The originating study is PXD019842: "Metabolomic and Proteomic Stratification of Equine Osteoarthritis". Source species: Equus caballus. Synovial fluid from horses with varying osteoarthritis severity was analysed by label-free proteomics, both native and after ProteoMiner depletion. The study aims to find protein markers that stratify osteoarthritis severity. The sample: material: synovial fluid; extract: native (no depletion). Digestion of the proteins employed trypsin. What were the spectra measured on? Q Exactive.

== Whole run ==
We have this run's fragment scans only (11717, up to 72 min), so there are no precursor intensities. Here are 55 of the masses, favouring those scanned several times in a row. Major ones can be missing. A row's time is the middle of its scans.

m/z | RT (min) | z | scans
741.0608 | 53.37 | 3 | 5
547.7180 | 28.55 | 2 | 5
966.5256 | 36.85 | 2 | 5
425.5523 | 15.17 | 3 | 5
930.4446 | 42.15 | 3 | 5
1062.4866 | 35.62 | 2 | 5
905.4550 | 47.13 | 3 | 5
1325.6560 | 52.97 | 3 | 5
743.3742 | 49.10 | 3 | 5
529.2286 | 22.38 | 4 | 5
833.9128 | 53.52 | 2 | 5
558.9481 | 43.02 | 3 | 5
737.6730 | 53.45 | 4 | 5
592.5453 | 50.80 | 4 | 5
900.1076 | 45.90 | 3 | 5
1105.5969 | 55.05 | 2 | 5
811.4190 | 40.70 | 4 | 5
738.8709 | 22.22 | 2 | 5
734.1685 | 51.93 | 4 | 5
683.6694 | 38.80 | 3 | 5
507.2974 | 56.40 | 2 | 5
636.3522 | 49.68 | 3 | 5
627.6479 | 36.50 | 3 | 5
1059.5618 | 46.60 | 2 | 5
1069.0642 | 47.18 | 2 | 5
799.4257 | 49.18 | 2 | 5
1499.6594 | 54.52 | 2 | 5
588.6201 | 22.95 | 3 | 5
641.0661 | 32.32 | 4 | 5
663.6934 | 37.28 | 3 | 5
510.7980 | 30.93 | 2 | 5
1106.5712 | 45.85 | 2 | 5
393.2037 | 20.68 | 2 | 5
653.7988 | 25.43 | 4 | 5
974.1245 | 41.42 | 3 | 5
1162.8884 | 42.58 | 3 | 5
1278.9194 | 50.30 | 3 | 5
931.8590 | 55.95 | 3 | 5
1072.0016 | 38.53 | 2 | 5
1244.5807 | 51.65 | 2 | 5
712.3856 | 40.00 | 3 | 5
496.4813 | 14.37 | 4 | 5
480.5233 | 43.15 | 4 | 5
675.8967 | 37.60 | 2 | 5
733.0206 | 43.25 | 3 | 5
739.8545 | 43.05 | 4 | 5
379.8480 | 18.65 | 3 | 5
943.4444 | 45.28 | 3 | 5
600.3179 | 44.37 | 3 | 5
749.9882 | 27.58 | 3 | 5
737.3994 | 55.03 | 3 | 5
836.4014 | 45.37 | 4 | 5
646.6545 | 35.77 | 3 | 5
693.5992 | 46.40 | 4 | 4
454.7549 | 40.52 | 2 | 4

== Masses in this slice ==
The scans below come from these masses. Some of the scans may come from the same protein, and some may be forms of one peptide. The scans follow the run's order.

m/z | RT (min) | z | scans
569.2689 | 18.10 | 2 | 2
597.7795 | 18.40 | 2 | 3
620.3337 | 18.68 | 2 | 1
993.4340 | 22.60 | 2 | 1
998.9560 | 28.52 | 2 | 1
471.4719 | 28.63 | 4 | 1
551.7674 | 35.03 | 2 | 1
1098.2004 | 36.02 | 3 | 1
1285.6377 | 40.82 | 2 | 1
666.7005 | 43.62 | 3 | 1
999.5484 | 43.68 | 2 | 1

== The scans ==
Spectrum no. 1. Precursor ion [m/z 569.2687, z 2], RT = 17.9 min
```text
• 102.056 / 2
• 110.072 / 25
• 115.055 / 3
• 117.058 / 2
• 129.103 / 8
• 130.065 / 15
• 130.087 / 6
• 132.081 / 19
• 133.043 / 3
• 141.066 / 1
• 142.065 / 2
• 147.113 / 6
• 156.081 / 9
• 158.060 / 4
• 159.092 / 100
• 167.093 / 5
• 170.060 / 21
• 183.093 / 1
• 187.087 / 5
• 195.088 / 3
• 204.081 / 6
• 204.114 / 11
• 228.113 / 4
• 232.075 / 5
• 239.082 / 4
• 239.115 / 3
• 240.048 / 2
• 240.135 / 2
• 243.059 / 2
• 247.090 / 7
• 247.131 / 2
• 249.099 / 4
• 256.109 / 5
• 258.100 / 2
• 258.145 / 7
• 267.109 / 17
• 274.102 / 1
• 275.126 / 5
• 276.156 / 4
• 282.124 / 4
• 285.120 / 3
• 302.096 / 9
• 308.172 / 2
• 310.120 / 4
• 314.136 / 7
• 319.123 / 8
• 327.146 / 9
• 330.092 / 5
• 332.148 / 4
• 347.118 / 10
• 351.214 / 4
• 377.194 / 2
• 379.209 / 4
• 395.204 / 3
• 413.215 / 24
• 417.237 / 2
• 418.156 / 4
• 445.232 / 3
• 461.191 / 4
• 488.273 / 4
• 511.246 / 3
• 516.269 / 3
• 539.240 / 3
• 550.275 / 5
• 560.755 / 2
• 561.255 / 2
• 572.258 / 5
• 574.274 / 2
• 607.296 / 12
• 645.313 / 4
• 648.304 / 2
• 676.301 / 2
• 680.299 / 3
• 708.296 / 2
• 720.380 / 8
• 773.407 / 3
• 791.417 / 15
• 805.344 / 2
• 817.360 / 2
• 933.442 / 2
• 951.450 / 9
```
Ions assigned: 159.09 immonium W, 110.07 immonium H, 413.22 y3, 267.11 int HE, 791.42 y7, 607.30 y5, 347.12 b2, 951.45 y8, 319.12 a2, 720.38 y6, 129.10 y1-H2O, 258.15 y2-H2O, 130.09 y1-NH3, 204.08 int C[Carbamidomethyl]A-CO, 147.11 y1, 232.08 int C[Carbamidomethyl]A, 550.28 y4, 167.09 int GH-CO, 275.13 int HH, 332.15 int GHH, 276.16 y2, 418.16 b3, 249.10 int HE-H2O, 461.19 int GHHE, 379.21 int AIGH, 195.09 int GH, 395.20 y3-H2O, 445.23 int IGHH, 239.12 int HE-CO, 773.41 y7-H2O, 133.04 immonium C(cam), 102.06 immonium E, 308.17 int IGH, 933.44 y8-H2O, 561.26 precursor-NH3 2+ isotope, 247.13 int HH-CO, 560.76 precursor-NH3 2+
Sequence: WC[Carbamidomethyl]AIGHHEK
Estimated probability: 0.99
Not ruled out: none
From: Serotransferrin (TF, P27425)

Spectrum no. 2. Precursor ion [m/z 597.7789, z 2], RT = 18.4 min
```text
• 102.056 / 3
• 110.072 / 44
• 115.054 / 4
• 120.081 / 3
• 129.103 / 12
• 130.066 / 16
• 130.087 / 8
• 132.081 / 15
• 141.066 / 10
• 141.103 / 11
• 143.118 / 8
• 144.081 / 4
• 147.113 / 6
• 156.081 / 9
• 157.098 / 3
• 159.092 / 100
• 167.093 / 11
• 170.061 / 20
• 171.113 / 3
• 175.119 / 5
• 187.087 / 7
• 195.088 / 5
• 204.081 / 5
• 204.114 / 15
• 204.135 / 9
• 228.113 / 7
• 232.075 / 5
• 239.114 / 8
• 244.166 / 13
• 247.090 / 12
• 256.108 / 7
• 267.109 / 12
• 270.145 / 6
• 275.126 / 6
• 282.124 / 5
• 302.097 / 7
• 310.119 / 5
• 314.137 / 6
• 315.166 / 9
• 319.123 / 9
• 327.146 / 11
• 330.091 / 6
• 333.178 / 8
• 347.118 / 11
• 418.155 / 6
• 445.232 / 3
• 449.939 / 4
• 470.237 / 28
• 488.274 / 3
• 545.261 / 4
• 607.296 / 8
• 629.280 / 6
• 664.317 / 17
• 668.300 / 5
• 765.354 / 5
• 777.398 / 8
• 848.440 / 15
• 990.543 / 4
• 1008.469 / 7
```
Against scan 1, this peptide measures about 57.02 Da heavier. Recurring here: scan 1's b2, b3 and y1. Shifted by that mass: scan 1's y2 to 333.18, y3 to 470.24, y4 to 607.30, y5 to 664.32, y6 to 777.40.
Ions assigned: 159.09 immonium W, 110.07 immonium H, 470.24 y3, 664.32 y5, 848.44 y7, 129.10 y1-H2O, 167.09 int GH-CO, 347.12 b2, 319.12 a2, 315.17 y2-H2O, 333.18 y2, 130.09 y1-NH3, 777.40 y6, 143.12 int IG-CO, 607.30 y4, 1008.47 y8, 147.11 y1, 418.16 b3, 275.13 int HH, 195.09 int GH, 232.08 int C[Carbamidomethyl]A, 204.08 int C[Carbamidomethyl]A-CO, 445.23 int IGHH, 171.11 int IG
Sequence: WC[Carbamidomethyl]AIGHHE[Carbamidomethyl]K
Estimated probability: 0.75
Not ruled out: none
From: Serotransferrin (TF, P27425), if the peptide is right

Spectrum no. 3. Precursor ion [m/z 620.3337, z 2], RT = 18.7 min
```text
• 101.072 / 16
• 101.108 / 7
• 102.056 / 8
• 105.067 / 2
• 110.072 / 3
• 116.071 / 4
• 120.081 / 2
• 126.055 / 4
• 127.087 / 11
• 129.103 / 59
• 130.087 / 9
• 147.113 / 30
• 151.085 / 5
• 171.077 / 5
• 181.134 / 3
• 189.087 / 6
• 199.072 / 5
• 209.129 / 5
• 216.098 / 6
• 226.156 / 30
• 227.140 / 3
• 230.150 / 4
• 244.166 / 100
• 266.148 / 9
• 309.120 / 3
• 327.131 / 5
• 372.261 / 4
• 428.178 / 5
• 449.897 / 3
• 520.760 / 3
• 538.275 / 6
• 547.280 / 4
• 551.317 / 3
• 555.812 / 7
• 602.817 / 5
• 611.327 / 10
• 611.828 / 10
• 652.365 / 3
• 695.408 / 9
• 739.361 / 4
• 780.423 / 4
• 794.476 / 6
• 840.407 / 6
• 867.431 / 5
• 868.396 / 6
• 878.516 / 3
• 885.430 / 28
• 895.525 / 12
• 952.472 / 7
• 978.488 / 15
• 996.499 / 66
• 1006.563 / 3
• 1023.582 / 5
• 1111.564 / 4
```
Ions assigned: -
Sequence: unassigned

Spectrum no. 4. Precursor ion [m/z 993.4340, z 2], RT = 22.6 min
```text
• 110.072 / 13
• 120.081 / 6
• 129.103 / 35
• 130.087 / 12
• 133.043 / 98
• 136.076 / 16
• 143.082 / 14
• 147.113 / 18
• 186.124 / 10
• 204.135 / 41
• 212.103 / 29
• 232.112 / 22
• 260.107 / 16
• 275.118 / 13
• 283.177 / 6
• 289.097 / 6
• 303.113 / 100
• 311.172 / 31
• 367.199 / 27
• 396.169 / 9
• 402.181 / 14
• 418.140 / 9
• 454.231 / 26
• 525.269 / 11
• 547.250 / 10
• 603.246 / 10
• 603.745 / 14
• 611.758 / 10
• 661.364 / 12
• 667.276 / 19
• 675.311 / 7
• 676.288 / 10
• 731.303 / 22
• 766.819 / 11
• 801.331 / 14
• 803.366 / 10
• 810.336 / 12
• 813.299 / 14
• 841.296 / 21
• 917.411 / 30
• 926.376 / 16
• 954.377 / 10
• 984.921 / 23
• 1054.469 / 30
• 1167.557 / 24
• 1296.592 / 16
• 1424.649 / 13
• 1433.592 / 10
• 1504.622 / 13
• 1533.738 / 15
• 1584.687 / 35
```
Ions assigned: 303.11 b3, 133.04 immonium C(cam), 204.14 y2, 129.10 y1-H2O, 1584.69 y13, 367.20 y3, 454.23 y4, 984.92 precursor-NH3 2+, 731.30 b12 2+, 232.11 int C[Carbamidomethyl]V-CO, 841.30 b7, 667.28 b11 2+, 147.11 y1, 1296.59 y11, 136.08 immonium Y, 260.11 int C[Carbamidomethyl]V, 813.30 a7, 143.08 b2, 402.18 b4, 603.75 b10 2+ isotope, 801.33 b14-H2O 2+, 110.07 immonium H, 1424.65 y12, 275.12 a3, 130.09 y1-NH3, 810.34 b14 2+, 525.27 y5, 766.82 b13 2+, 603.25 b10 2+, 954.38 b8, 186.12 y2-H2O, 289.10 int C[Carbamidomethyl]Q
Sequence: AAC[Carbamidomethyl]VC[Carbamidomethyl]QELHNQQASYGK plus a sodium ion in place of a proton (+21.982 Da), site not determined
Estimated probability: 0.90
Not ruled out: none
From: Serotransferrin (TF, P27425)

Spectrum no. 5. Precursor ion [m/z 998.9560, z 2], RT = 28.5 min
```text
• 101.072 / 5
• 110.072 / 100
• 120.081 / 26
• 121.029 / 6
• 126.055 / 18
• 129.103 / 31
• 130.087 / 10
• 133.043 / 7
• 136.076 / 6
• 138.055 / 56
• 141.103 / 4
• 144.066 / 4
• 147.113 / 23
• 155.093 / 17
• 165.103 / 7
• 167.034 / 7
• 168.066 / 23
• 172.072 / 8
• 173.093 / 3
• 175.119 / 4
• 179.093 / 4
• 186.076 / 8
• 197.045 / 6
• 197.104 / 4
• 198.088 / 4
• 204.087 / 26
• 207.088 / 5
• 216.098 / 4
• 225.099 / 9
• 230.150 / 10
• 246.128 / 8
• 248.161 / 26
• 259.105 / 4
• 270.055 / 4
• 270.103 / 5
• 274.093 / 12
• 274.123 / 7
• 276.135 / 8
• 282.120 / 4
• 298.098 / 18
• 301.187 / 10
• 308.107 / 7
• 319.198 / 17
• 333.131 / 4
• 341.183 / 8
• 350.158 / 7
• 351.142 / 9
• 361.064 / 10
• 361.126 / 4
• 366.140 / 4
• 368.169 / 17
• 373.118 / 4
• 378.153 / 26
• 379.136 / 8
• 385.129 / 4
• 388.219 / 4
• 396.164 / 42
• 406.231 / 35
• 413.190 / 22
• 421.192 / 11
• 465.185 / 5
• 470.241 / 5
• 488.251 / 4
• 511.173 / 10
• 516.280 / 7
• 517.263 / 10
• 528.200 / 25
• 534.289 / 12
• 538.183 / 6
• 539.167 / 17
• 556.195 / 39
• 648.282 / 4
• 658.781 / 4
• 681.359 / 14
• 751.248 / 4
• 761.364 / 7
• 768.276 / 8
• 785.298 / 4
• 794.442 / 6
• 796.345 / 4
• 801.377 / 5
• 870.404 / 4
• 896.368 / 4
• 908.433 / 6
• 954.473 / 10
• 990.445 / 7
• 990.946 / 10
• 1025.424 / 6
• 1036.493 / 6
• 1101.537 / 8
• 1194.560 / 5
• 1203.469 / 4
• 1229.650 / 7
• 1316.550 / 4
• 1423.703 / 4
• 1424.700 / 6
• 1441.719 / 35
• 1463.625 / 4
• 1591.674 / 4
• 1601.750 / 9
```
Ions assigned: 110.07 immonium H, 396.16 b4, 556.20 b5, 406.23 y4, 1441.72 y12, 129.10 y1-H2O, 248.16 y2, 120.08 immonium F, 378.15 b4-H2O, 528.20 a5, 147.11 y1, 298.10 int HC[Carbamidomethyl], 539.17 b5-NH3, 368.17 a4, 319.20 y3, 681.36 y6, 534.29 y5, 421.19 int FC[Carbamidomethyl]L, 517.26 y5-NH3, 130.09 y1-NH3, 954.47 y8, 990.95 precursor-NH3 2+ isotope, 230.15 y2-H2O, 301.19 y3-H2O, 225.10 int SH, 1601.75 y13, 379.14 b4-NH3, 246.13 int C[Carbamidomethyl]L-CO, 276.14 int FQ, 768.28 b7, 172.07 b2, 341.18 int PDK, 1101.54 y9, 133.04 immonium C(cam), 516.28 y5-H2O, 274.12 int C[Carbamidomethyl]L, 990.45 precursor-NH3 2+, 308.11 int FC[Carbamidomethyl], 761.36 int PDKFC[Carbamidomethyl]L, 1025.42 b9-H2O, 538.18 b5-H2O, 1424.70 y12-NH3, 794.44 y7, 801.38 y13 2+, 207.09 int SH-H2O, 101.07 immonium Q, 270.10 int HC[Carbamidomethyl]-CO, 1423.70 y12-H2O, 282.12 int GSH, 385.13 int SHC[Carbamidomethyl], 896.37 b8, 373.12 int C[Carbamidomethyl]PD, 1463.63 b12, 1316.55 b11, 259.11 b3, 197.10 int SH-CO, 216.10 int QS, 751.25 b7-NH3, 1591.67 b13, 648.28 int PDKFC[Carbamidomethyl], 388.22 y4-H2O, 198.09 int QS-H2O, 1203.47 b10, 488.25 int PDKF, 796.35 b13 2+, 658.78 b11 2+, 173.09 int AT
Sequence: NGSHC[Carbamidomethyl]PDKFC[Carbamidomethyl]LFQSATK
Estimated probability: 0.99
Not ruled out: none
From: Serotransferrin (TF, P27425)

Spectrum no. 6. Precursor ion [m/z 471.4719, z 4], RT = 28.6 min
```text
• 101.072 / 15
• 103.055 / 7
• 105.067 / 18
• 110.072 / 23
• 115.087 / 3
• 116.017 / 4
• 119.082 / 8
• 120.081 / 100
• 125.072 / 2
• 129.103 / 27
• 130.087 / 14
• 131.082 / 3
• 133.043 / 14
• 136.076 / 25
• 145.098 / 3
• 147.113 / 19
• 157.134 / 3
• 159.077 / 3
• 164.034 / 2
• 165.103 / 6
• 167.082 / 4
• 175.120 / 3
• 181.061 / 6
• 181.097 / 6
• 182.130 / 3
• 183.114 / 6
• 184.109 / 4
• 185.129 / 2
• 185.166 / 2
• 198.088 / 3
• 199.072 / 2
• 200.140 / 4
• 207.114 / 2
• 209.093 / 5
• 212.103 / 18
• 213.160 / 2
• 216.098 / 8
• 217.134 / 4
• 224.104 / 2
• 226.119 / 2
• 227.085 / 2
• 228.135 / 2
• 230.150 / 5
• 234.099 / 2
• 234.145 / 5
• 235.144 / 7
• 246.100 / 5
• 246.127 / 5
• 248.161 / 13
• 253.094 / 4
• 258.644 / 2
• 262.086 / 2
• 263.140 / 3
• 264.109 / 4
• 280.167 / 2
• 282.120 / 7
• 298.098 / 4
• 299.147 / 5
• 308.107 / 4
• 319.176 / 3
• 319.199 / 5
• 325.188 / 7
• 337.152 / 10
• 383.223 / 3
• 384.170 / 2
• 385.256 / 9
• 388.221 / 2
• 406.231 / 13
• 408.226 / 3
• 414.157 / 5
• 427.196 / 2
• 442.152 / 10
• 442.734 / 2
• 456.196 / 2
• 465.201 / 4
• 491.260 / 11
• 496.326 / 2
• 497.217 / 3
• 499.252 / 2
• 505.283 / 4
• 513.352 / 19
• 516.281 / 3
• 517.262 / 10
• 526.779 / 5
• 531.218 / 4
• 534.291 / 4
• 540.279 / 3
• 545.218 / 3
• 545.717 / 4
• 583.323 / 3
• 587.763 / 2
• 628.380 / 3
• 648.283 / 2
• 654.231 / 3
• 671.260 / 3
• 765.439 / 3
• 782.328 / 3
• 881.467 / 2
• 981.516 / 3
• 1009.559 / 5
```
Relative to scan 5, this peptide measures about 114.04 Da lighter. Shared peaks include scan 5's y1, y2, y3, y4 and y5. Shifted by that mass: that scan's b4 to 282.12 (b3 here), b5 to 442.15 (b4 here), b7 to 654.23 (b6 here), b8 to 782.33 (b7 here).
Ions assigned: 120.08 immonium F, 129.10 y1-H2O, 110.07 immonium H, 147.11 y1, 101.07 immonium Q, 130.09 y1-NH3, 133.04 immonium C(cam), 248.16 y2, 406.23 y4, 442.15 b4, 517.26 y5-NH3, 282.12 b3, 414.16 a4, 319.20 y3, 230.15 y2-H2O, 534.29 y5, 264.11 b3-H2O, 545.72 b9 2+ isotope, 465.20 b8 2+, 654.23 b6, 545.22 b9 2+, 516.28 y5-H2O, 782.33 b7, 456.20 b8-H2O 2+, 258.64 y5-H2O 2+, 388.22 y4-H2O, 648.28 int PDKFC[Carbamidomethyl]
Sequence: GSHC[Carbamidomethyl]PDKFC[Carbamidomethyl]LFQSATK
Estimated probability: 0.99
Not ruled out: none
From: Serotransferrin (TF, P27425)

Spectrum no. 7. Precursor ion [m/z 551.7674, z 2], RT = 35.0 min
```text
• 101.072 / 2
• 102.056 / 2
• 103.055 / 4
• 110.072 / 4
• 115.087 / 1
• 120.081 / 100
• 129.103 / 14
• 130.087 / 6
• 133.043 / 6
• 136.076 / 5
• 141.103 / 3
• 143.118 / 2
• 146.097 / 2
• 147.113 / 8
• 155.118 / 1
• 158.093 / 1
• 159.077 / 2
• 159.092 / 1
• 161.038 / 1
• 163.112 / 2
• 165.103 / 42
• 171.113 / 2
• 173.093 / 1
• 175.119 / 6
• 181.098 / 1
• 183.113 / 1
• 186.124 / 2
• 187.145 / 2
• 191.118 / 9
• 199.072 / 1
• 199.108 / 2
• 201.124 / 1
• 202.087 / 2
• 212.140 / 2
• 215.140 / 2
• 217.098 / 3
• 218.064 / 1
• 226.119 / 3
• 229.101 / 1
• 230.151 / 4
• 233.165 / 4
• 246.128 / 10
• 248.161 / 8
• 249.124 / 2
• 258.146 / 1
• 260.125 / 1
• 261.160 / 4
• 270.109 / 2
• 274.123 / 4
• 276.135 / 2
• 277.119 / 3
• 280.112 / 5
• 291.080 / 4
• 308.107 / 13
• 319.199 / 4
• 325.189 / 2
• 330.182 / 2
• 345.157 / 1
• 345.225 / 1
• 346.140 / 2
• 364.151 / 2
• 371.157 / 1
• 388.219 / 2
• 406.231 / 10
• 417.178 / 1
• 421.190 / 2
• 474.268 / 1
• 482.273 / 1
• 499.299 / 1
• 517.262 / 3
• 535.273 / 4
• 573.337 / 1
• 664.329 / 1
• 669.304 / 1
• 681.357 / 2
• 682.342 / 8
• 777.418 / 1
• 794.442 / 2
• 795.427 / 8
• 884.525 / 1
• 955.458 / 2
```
Relative to scan 6, this peptide measures about 780.34 Da lighter. Recurring here: that scan's y1, y2, y3 and y4.
Ions assigned: 120.08 immonium F, 129.10 y1-H2O, 308.11 b2, 406.23 y4, 246.13 int C[Carbamidomethyl]L-CO, 682.34 y6, 147.11 y1, 248.16 y2, 795.43 y7, 133.04 immonium C(cam), 130.09 y1-NH3, 280.11 a2, 535.27 y5, 261.16 int LF, 319.20 y3, 233.17 int LF-CO, 274.12 int C[Carbamidomethyl]L, 230.15 y2-H2O, 277.12 int FQ[Deamidated], 517.26 y5-H2O, 388.22 y4-H2O, 364.15 int FQ[Deamidated]S, 421.19 b3, 346.14 int FQ[Deamidated]S-H2O, 955.46 y8, 249.12 int FQ[Deamidated]-CO, 159.08 int SA, 777.42 y7-H2O, 173.09 int AT, 260.13 int SAT, 664.33 y6-H2O
Sequence: FC[Carbamidomethyl]LFQ[Deamidated]SATK
Estimated probability: 0.99
Not ruled out: none
From: Serotransferrin (TF, P27425)

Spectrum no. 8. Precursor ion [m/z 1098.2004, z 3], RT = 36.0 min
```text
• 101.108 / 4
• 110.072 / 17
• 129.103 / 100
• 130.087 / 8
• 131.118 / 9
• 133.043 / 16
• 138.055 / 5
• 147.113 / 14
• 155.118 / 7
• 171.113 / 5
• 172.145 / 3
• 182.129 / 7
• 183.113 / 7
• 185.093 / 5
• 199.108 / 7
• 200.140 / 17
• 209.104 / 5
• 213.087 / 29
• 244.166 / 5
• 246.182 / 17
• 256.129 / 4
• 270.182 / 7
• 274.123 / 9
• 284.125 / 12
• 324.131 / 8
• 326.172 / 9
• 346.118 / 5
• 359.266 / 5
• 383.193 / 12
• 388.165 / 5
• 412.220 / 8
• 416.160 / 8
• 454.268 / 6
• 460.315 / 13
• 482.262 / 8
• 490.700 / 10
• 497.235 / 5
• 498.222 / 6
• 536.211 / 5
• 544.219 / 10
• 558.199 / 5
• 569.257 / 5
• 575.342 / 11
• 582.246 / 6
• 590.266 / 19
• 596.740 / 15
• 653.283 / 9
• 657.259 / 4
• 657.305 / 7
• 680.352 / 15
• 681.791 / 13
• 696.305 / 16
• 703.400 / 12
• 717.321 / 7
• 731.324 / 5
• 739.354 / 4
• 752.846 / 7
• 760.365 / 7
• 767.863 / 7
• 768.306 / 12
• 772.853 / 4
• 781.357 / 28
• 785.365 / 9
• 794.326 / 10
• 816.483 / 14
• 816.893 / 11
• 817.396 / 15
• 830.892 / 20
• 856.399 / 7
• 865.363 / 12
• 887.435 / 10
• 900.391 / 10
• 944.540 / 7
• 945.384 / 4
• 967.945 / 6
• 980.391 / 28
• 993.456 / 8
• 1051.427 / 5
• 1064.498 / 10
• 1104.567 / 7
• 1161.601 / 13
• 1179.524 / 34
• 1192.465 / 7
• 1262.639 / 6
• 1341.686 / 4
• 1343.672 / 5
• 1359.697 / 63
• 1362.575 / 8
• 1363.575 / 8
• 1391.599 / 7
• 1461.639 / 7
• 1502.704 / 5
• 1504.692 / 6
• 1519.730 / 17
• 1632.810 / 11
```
Ions assigned: 129.10 y1-H2O, 1359.70 y12, 1179.52 b12, 213.09 int PD, 781.36 b16 2+, 830.89 b17 2+, 590.27 b12 2+, 1519.73 y13, 110.07 immonium H, 246.18 y2, 200.14 b2, 696.31 b14 2+, 133.04 immonium C(cam), 680.35 y12 2+, 147.11 y1, 816.48 y7, 460.32 y4, 1161.60 y10, 703.40 y6, 383.19 int PDLG, 284.13 int APD, 1632.81 y14, 575.34 y5, 1064.50 b11, 544.22 int PTGC[Carbamidomethyl]Q, 887.44 b18 2+, 326.17 int PDL, 274.12 int LC[Carbamidomethyl], 482.26 int PDLGV, 412.22 b4, 130.09 y1-NH3, 324.13 int HAD, 416.16 int C[Carbamidomethyl]PTG, 993.46 b10, 760.37 y13 2+, 856.40 b9, 752.85 b15 2+, 944.54 y8, 1104.57 y9, 183.11 b2-NH3, 199.11 int PT, 1391.60 b14, 270.18 int LGV, 657.31 int PTGC[Carbamidomethyl]QL, 182.13 b2-H2O, 1262.64 y11, 1504.69 b15, 359.27 y3, 209.10 int HA, 558.20 int PDAGGC[Carbamidomethyl], 171.11 int LG, 185.09 int PD-CO, 497.24 b10 2+, 346.12 int GC[Carbamidomethyl]Q, 1502.70 y13-NH3, 1341.69 y12-H2O, 101.11 a1, 772.85 b16-NH3 2+, 256.13 int PTG, 172.15 a2
Sequence: KAPDAGGC[Carbamidomethyl]VHADPDLGVLC[Carbamidomethyl]PTGC[Carbamidomethyl]QLQDTLVK
Estimated probability: 0.99
Not ruled out: none
From: Fibrinogen beta chain (FGB, F6PH38)

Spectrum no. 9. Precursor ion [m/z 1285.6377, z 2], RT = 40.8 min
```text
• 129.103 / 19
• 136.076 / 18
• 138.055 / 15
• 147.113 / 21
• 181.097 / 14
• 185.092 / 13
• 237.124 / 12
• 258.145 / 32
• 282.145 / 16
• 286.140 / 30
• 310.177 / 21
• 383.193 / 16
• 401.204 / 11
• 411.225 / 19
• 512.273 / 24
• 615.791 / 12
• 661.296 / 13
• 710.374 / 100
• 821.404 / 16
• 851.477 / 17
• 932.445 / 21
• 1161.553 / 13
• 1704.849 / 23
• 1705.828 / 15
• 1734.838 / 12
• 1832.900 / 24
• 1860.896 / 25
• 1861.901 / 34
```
Ions assigned: 710.37 y6, 1861.90 b15 isotope, 258.15 a2, 286.14 b2, 1860.90 b15, 1832.90 a15, 512.27 y4, 147.11 y1, 932.45 b7, 310.18 y2, 411.23 y3, 129.10 y1-H2O, 136.08 immonium Y, 821.40 y7-NH3, 661.30 b10 2+, 1161.55 b9, 401.20 int PTTT
Sequence: [Carbamidomethyl]-DLLFRDDTQC[Carbamidomethyl]LANLQPTTTYK
Estimated probability: 0.35
Not ruled out: none
From: Serotransferrin (TF, P27425), if the peptide is right

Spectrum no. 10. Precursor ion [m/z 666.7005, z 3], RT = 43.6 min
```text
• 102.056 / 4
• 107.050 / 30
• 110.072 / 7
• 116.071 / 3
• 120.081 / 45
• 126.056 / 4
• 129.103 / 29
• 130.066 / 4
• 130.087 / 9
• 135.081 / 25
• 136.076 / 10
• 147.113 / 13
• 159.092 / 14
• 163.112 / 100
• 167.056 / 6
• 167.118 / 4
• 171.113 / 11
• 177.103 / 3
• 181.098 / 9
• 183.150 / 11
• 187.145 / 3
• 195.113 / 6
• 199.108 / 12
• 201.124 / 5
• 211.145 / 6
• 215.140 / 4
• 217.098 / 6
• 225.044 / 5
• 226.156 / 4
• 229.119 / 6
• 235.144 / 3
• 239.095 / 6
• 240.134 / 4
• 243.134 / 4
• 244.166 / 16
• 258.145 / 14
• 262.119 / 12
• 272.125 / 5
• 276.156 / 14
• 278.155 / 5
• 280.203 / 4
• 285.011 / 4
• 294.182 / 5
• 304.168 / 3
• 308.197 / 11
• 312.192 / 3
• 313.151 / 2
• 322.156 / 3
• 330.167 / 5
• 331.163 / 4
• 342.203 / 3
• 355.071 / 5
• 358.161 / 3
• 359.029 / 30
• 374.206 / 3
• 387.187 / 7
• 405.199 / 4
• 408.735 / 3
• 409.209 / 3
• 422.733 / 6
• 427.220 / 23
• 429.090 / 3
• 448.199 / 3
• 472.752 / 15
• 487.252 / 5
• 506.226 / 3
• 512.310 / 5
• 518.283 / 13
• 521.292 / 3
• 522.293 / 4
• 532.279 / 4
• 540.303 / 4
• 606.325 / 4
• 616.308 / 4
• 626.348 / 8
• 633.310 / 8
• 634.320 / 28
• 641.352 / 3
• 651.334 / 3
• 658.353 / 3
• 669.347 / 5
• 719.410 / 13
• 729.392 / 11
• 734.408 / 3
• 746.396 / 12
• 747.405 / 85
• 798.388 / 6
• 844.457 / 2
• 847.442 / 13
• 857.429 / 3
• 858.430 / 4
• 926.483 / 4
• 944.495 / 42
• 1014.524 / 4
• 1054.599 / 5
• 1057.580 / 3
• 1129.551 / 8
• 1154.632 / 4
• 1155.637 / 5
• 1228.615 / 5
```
Ions assigned: 747.41 b7, 120.08 immonium F, 944.50 y8, 129.10 y1-H2O, 634.32 b6, 427.22 int PTLD, 472.75 y8 2+, 258.15 y2-H2O, 276.16 y2, 147.11 y1, 847.44 y7, 719.41 a7, 518.28 y4, 746.40 y6, 199.11 b2-NH3, 308.20 int LPP, 183.15 int LP-CO, 729.39 b7-H2O, 130.09 y1-NH3, 633.31 y5, 626.35 y11 2+, 387.19 y3-H2O, 195.11 int PP, 422.73 b8 2+, 211.15 int LP, 229.12 int LD, 201.12 int LD-CO, 294.18 int LPT-H2O, 1054.60 b10, 669.35 int PTLDLE, 1155.64 y10 isotope, 272.13 int DVG, 330.17 int TLD, 487.25 b5, 540.30 int PTLDL, 243.13 int LE, 215.14 int TL, 405.20 y3, 331.16 b3, 167.12 int PP-CO, 102.06 immonium E, 606.33 a6, 616.31 b6-H2O, 1154.63 y10, 304.17 int VGF, 312.19 int LPT, 187.15 int TL-CO, 358.16 int DLE, 1057.58 y9, 374.21 b7 2+, 342.20 int LDL, 313.15 b3-H2O, 844.46 b8
Sequence: KSDVGFLPPLPTLDLEEK
Estimated probability: 0.99
Not ruled out: none
From: Afamin (AFM, F7B3I5)

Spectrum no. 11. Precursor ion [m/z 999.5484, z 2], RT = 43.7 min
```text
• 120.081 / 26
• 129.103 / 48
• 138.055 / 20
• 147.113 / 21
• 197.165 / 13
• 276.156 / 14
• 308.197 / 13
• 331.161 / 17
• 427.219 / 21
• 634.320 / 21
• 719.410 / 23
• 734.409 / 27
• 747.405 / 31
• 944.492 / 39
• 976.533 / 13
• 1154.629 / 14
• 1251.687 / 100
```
Same neutral mass as scan 10, at another charge and at about the same time. Shared peaks include scan 10's b3, b6, b7, y1, y2, y8 and y10.
Ions assigned: 1251.69 y11, 129.10 y1-H2O, 944.49 y8, 747.41 b7, 120.08 immonium F, 719.41 a7, 634.32 b6, 427.22 int PTLD, 147.11 y1, 331.16 b3, 1154.63 y10, 276.16 y2, 308.20 int LPP
Sequence: KSDVGFLPPLPTLDLEEK
Estimated probability: 0.90
Not ruled out: none
From: Afamin (AFM, F7B3I5)

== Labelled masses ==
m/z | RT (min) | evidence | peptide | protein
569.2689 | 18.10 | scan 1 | WC[Carbamidomethyl]AIGHHEK | TF
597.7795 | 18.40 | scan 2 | WC[Carbamidomethyl]AIGHHE[Carbamidomethyl]K (uncertain) | TF, if the peptide is right
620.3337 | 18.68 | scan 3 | unknown | -
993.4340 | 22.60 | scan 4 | AAC[Carbamidomethyl]VC[Carbamidomethyl]QELHNQQASYGK and a sodium ion in place of a proton (+21.982 Da), position not fixed by the fragments | TF
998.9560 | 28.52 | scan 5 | NGSHC[Carbamidomethyl]PDKFC[Carbamidomethyl]LFQSATK | TF
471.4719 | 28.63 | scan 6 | GSHC[Carbamidomethyl]PDKFC[Carbamidomethyl]LFQSATK | TF
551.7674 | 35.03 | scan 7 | FC[Carbamidomethyl]LFQ[Deamidated]SATK | TF
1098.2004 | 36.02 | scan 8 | KAPDAGGC[Carbamidomethyl]VHADPDLGVLC[Carbamidomethyl]PTGC[Carbamidomethyl]QLQDTLVK | FGB
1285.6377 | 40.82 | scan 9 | [Carbamidomethyl]-DLLFRDDTQC[Carbamidomethyl]LANLQPTTTYK (only a guess) | TF, if the peptide is right
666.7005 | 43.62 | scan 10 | KSDVGFLPPLPTLDLEEK | AFM
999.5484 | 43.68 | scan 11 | KSDVGFLPPLPTLDLEEK | AFM

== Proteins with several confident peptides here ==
- Scans 1, 4, 5, 6 and 7: 5 peptides of Serotransferrin (TF, P27425). These scans cover residues 365-373 and 621-654 of its 706 residues. Scans 2 and 9 may belong here too.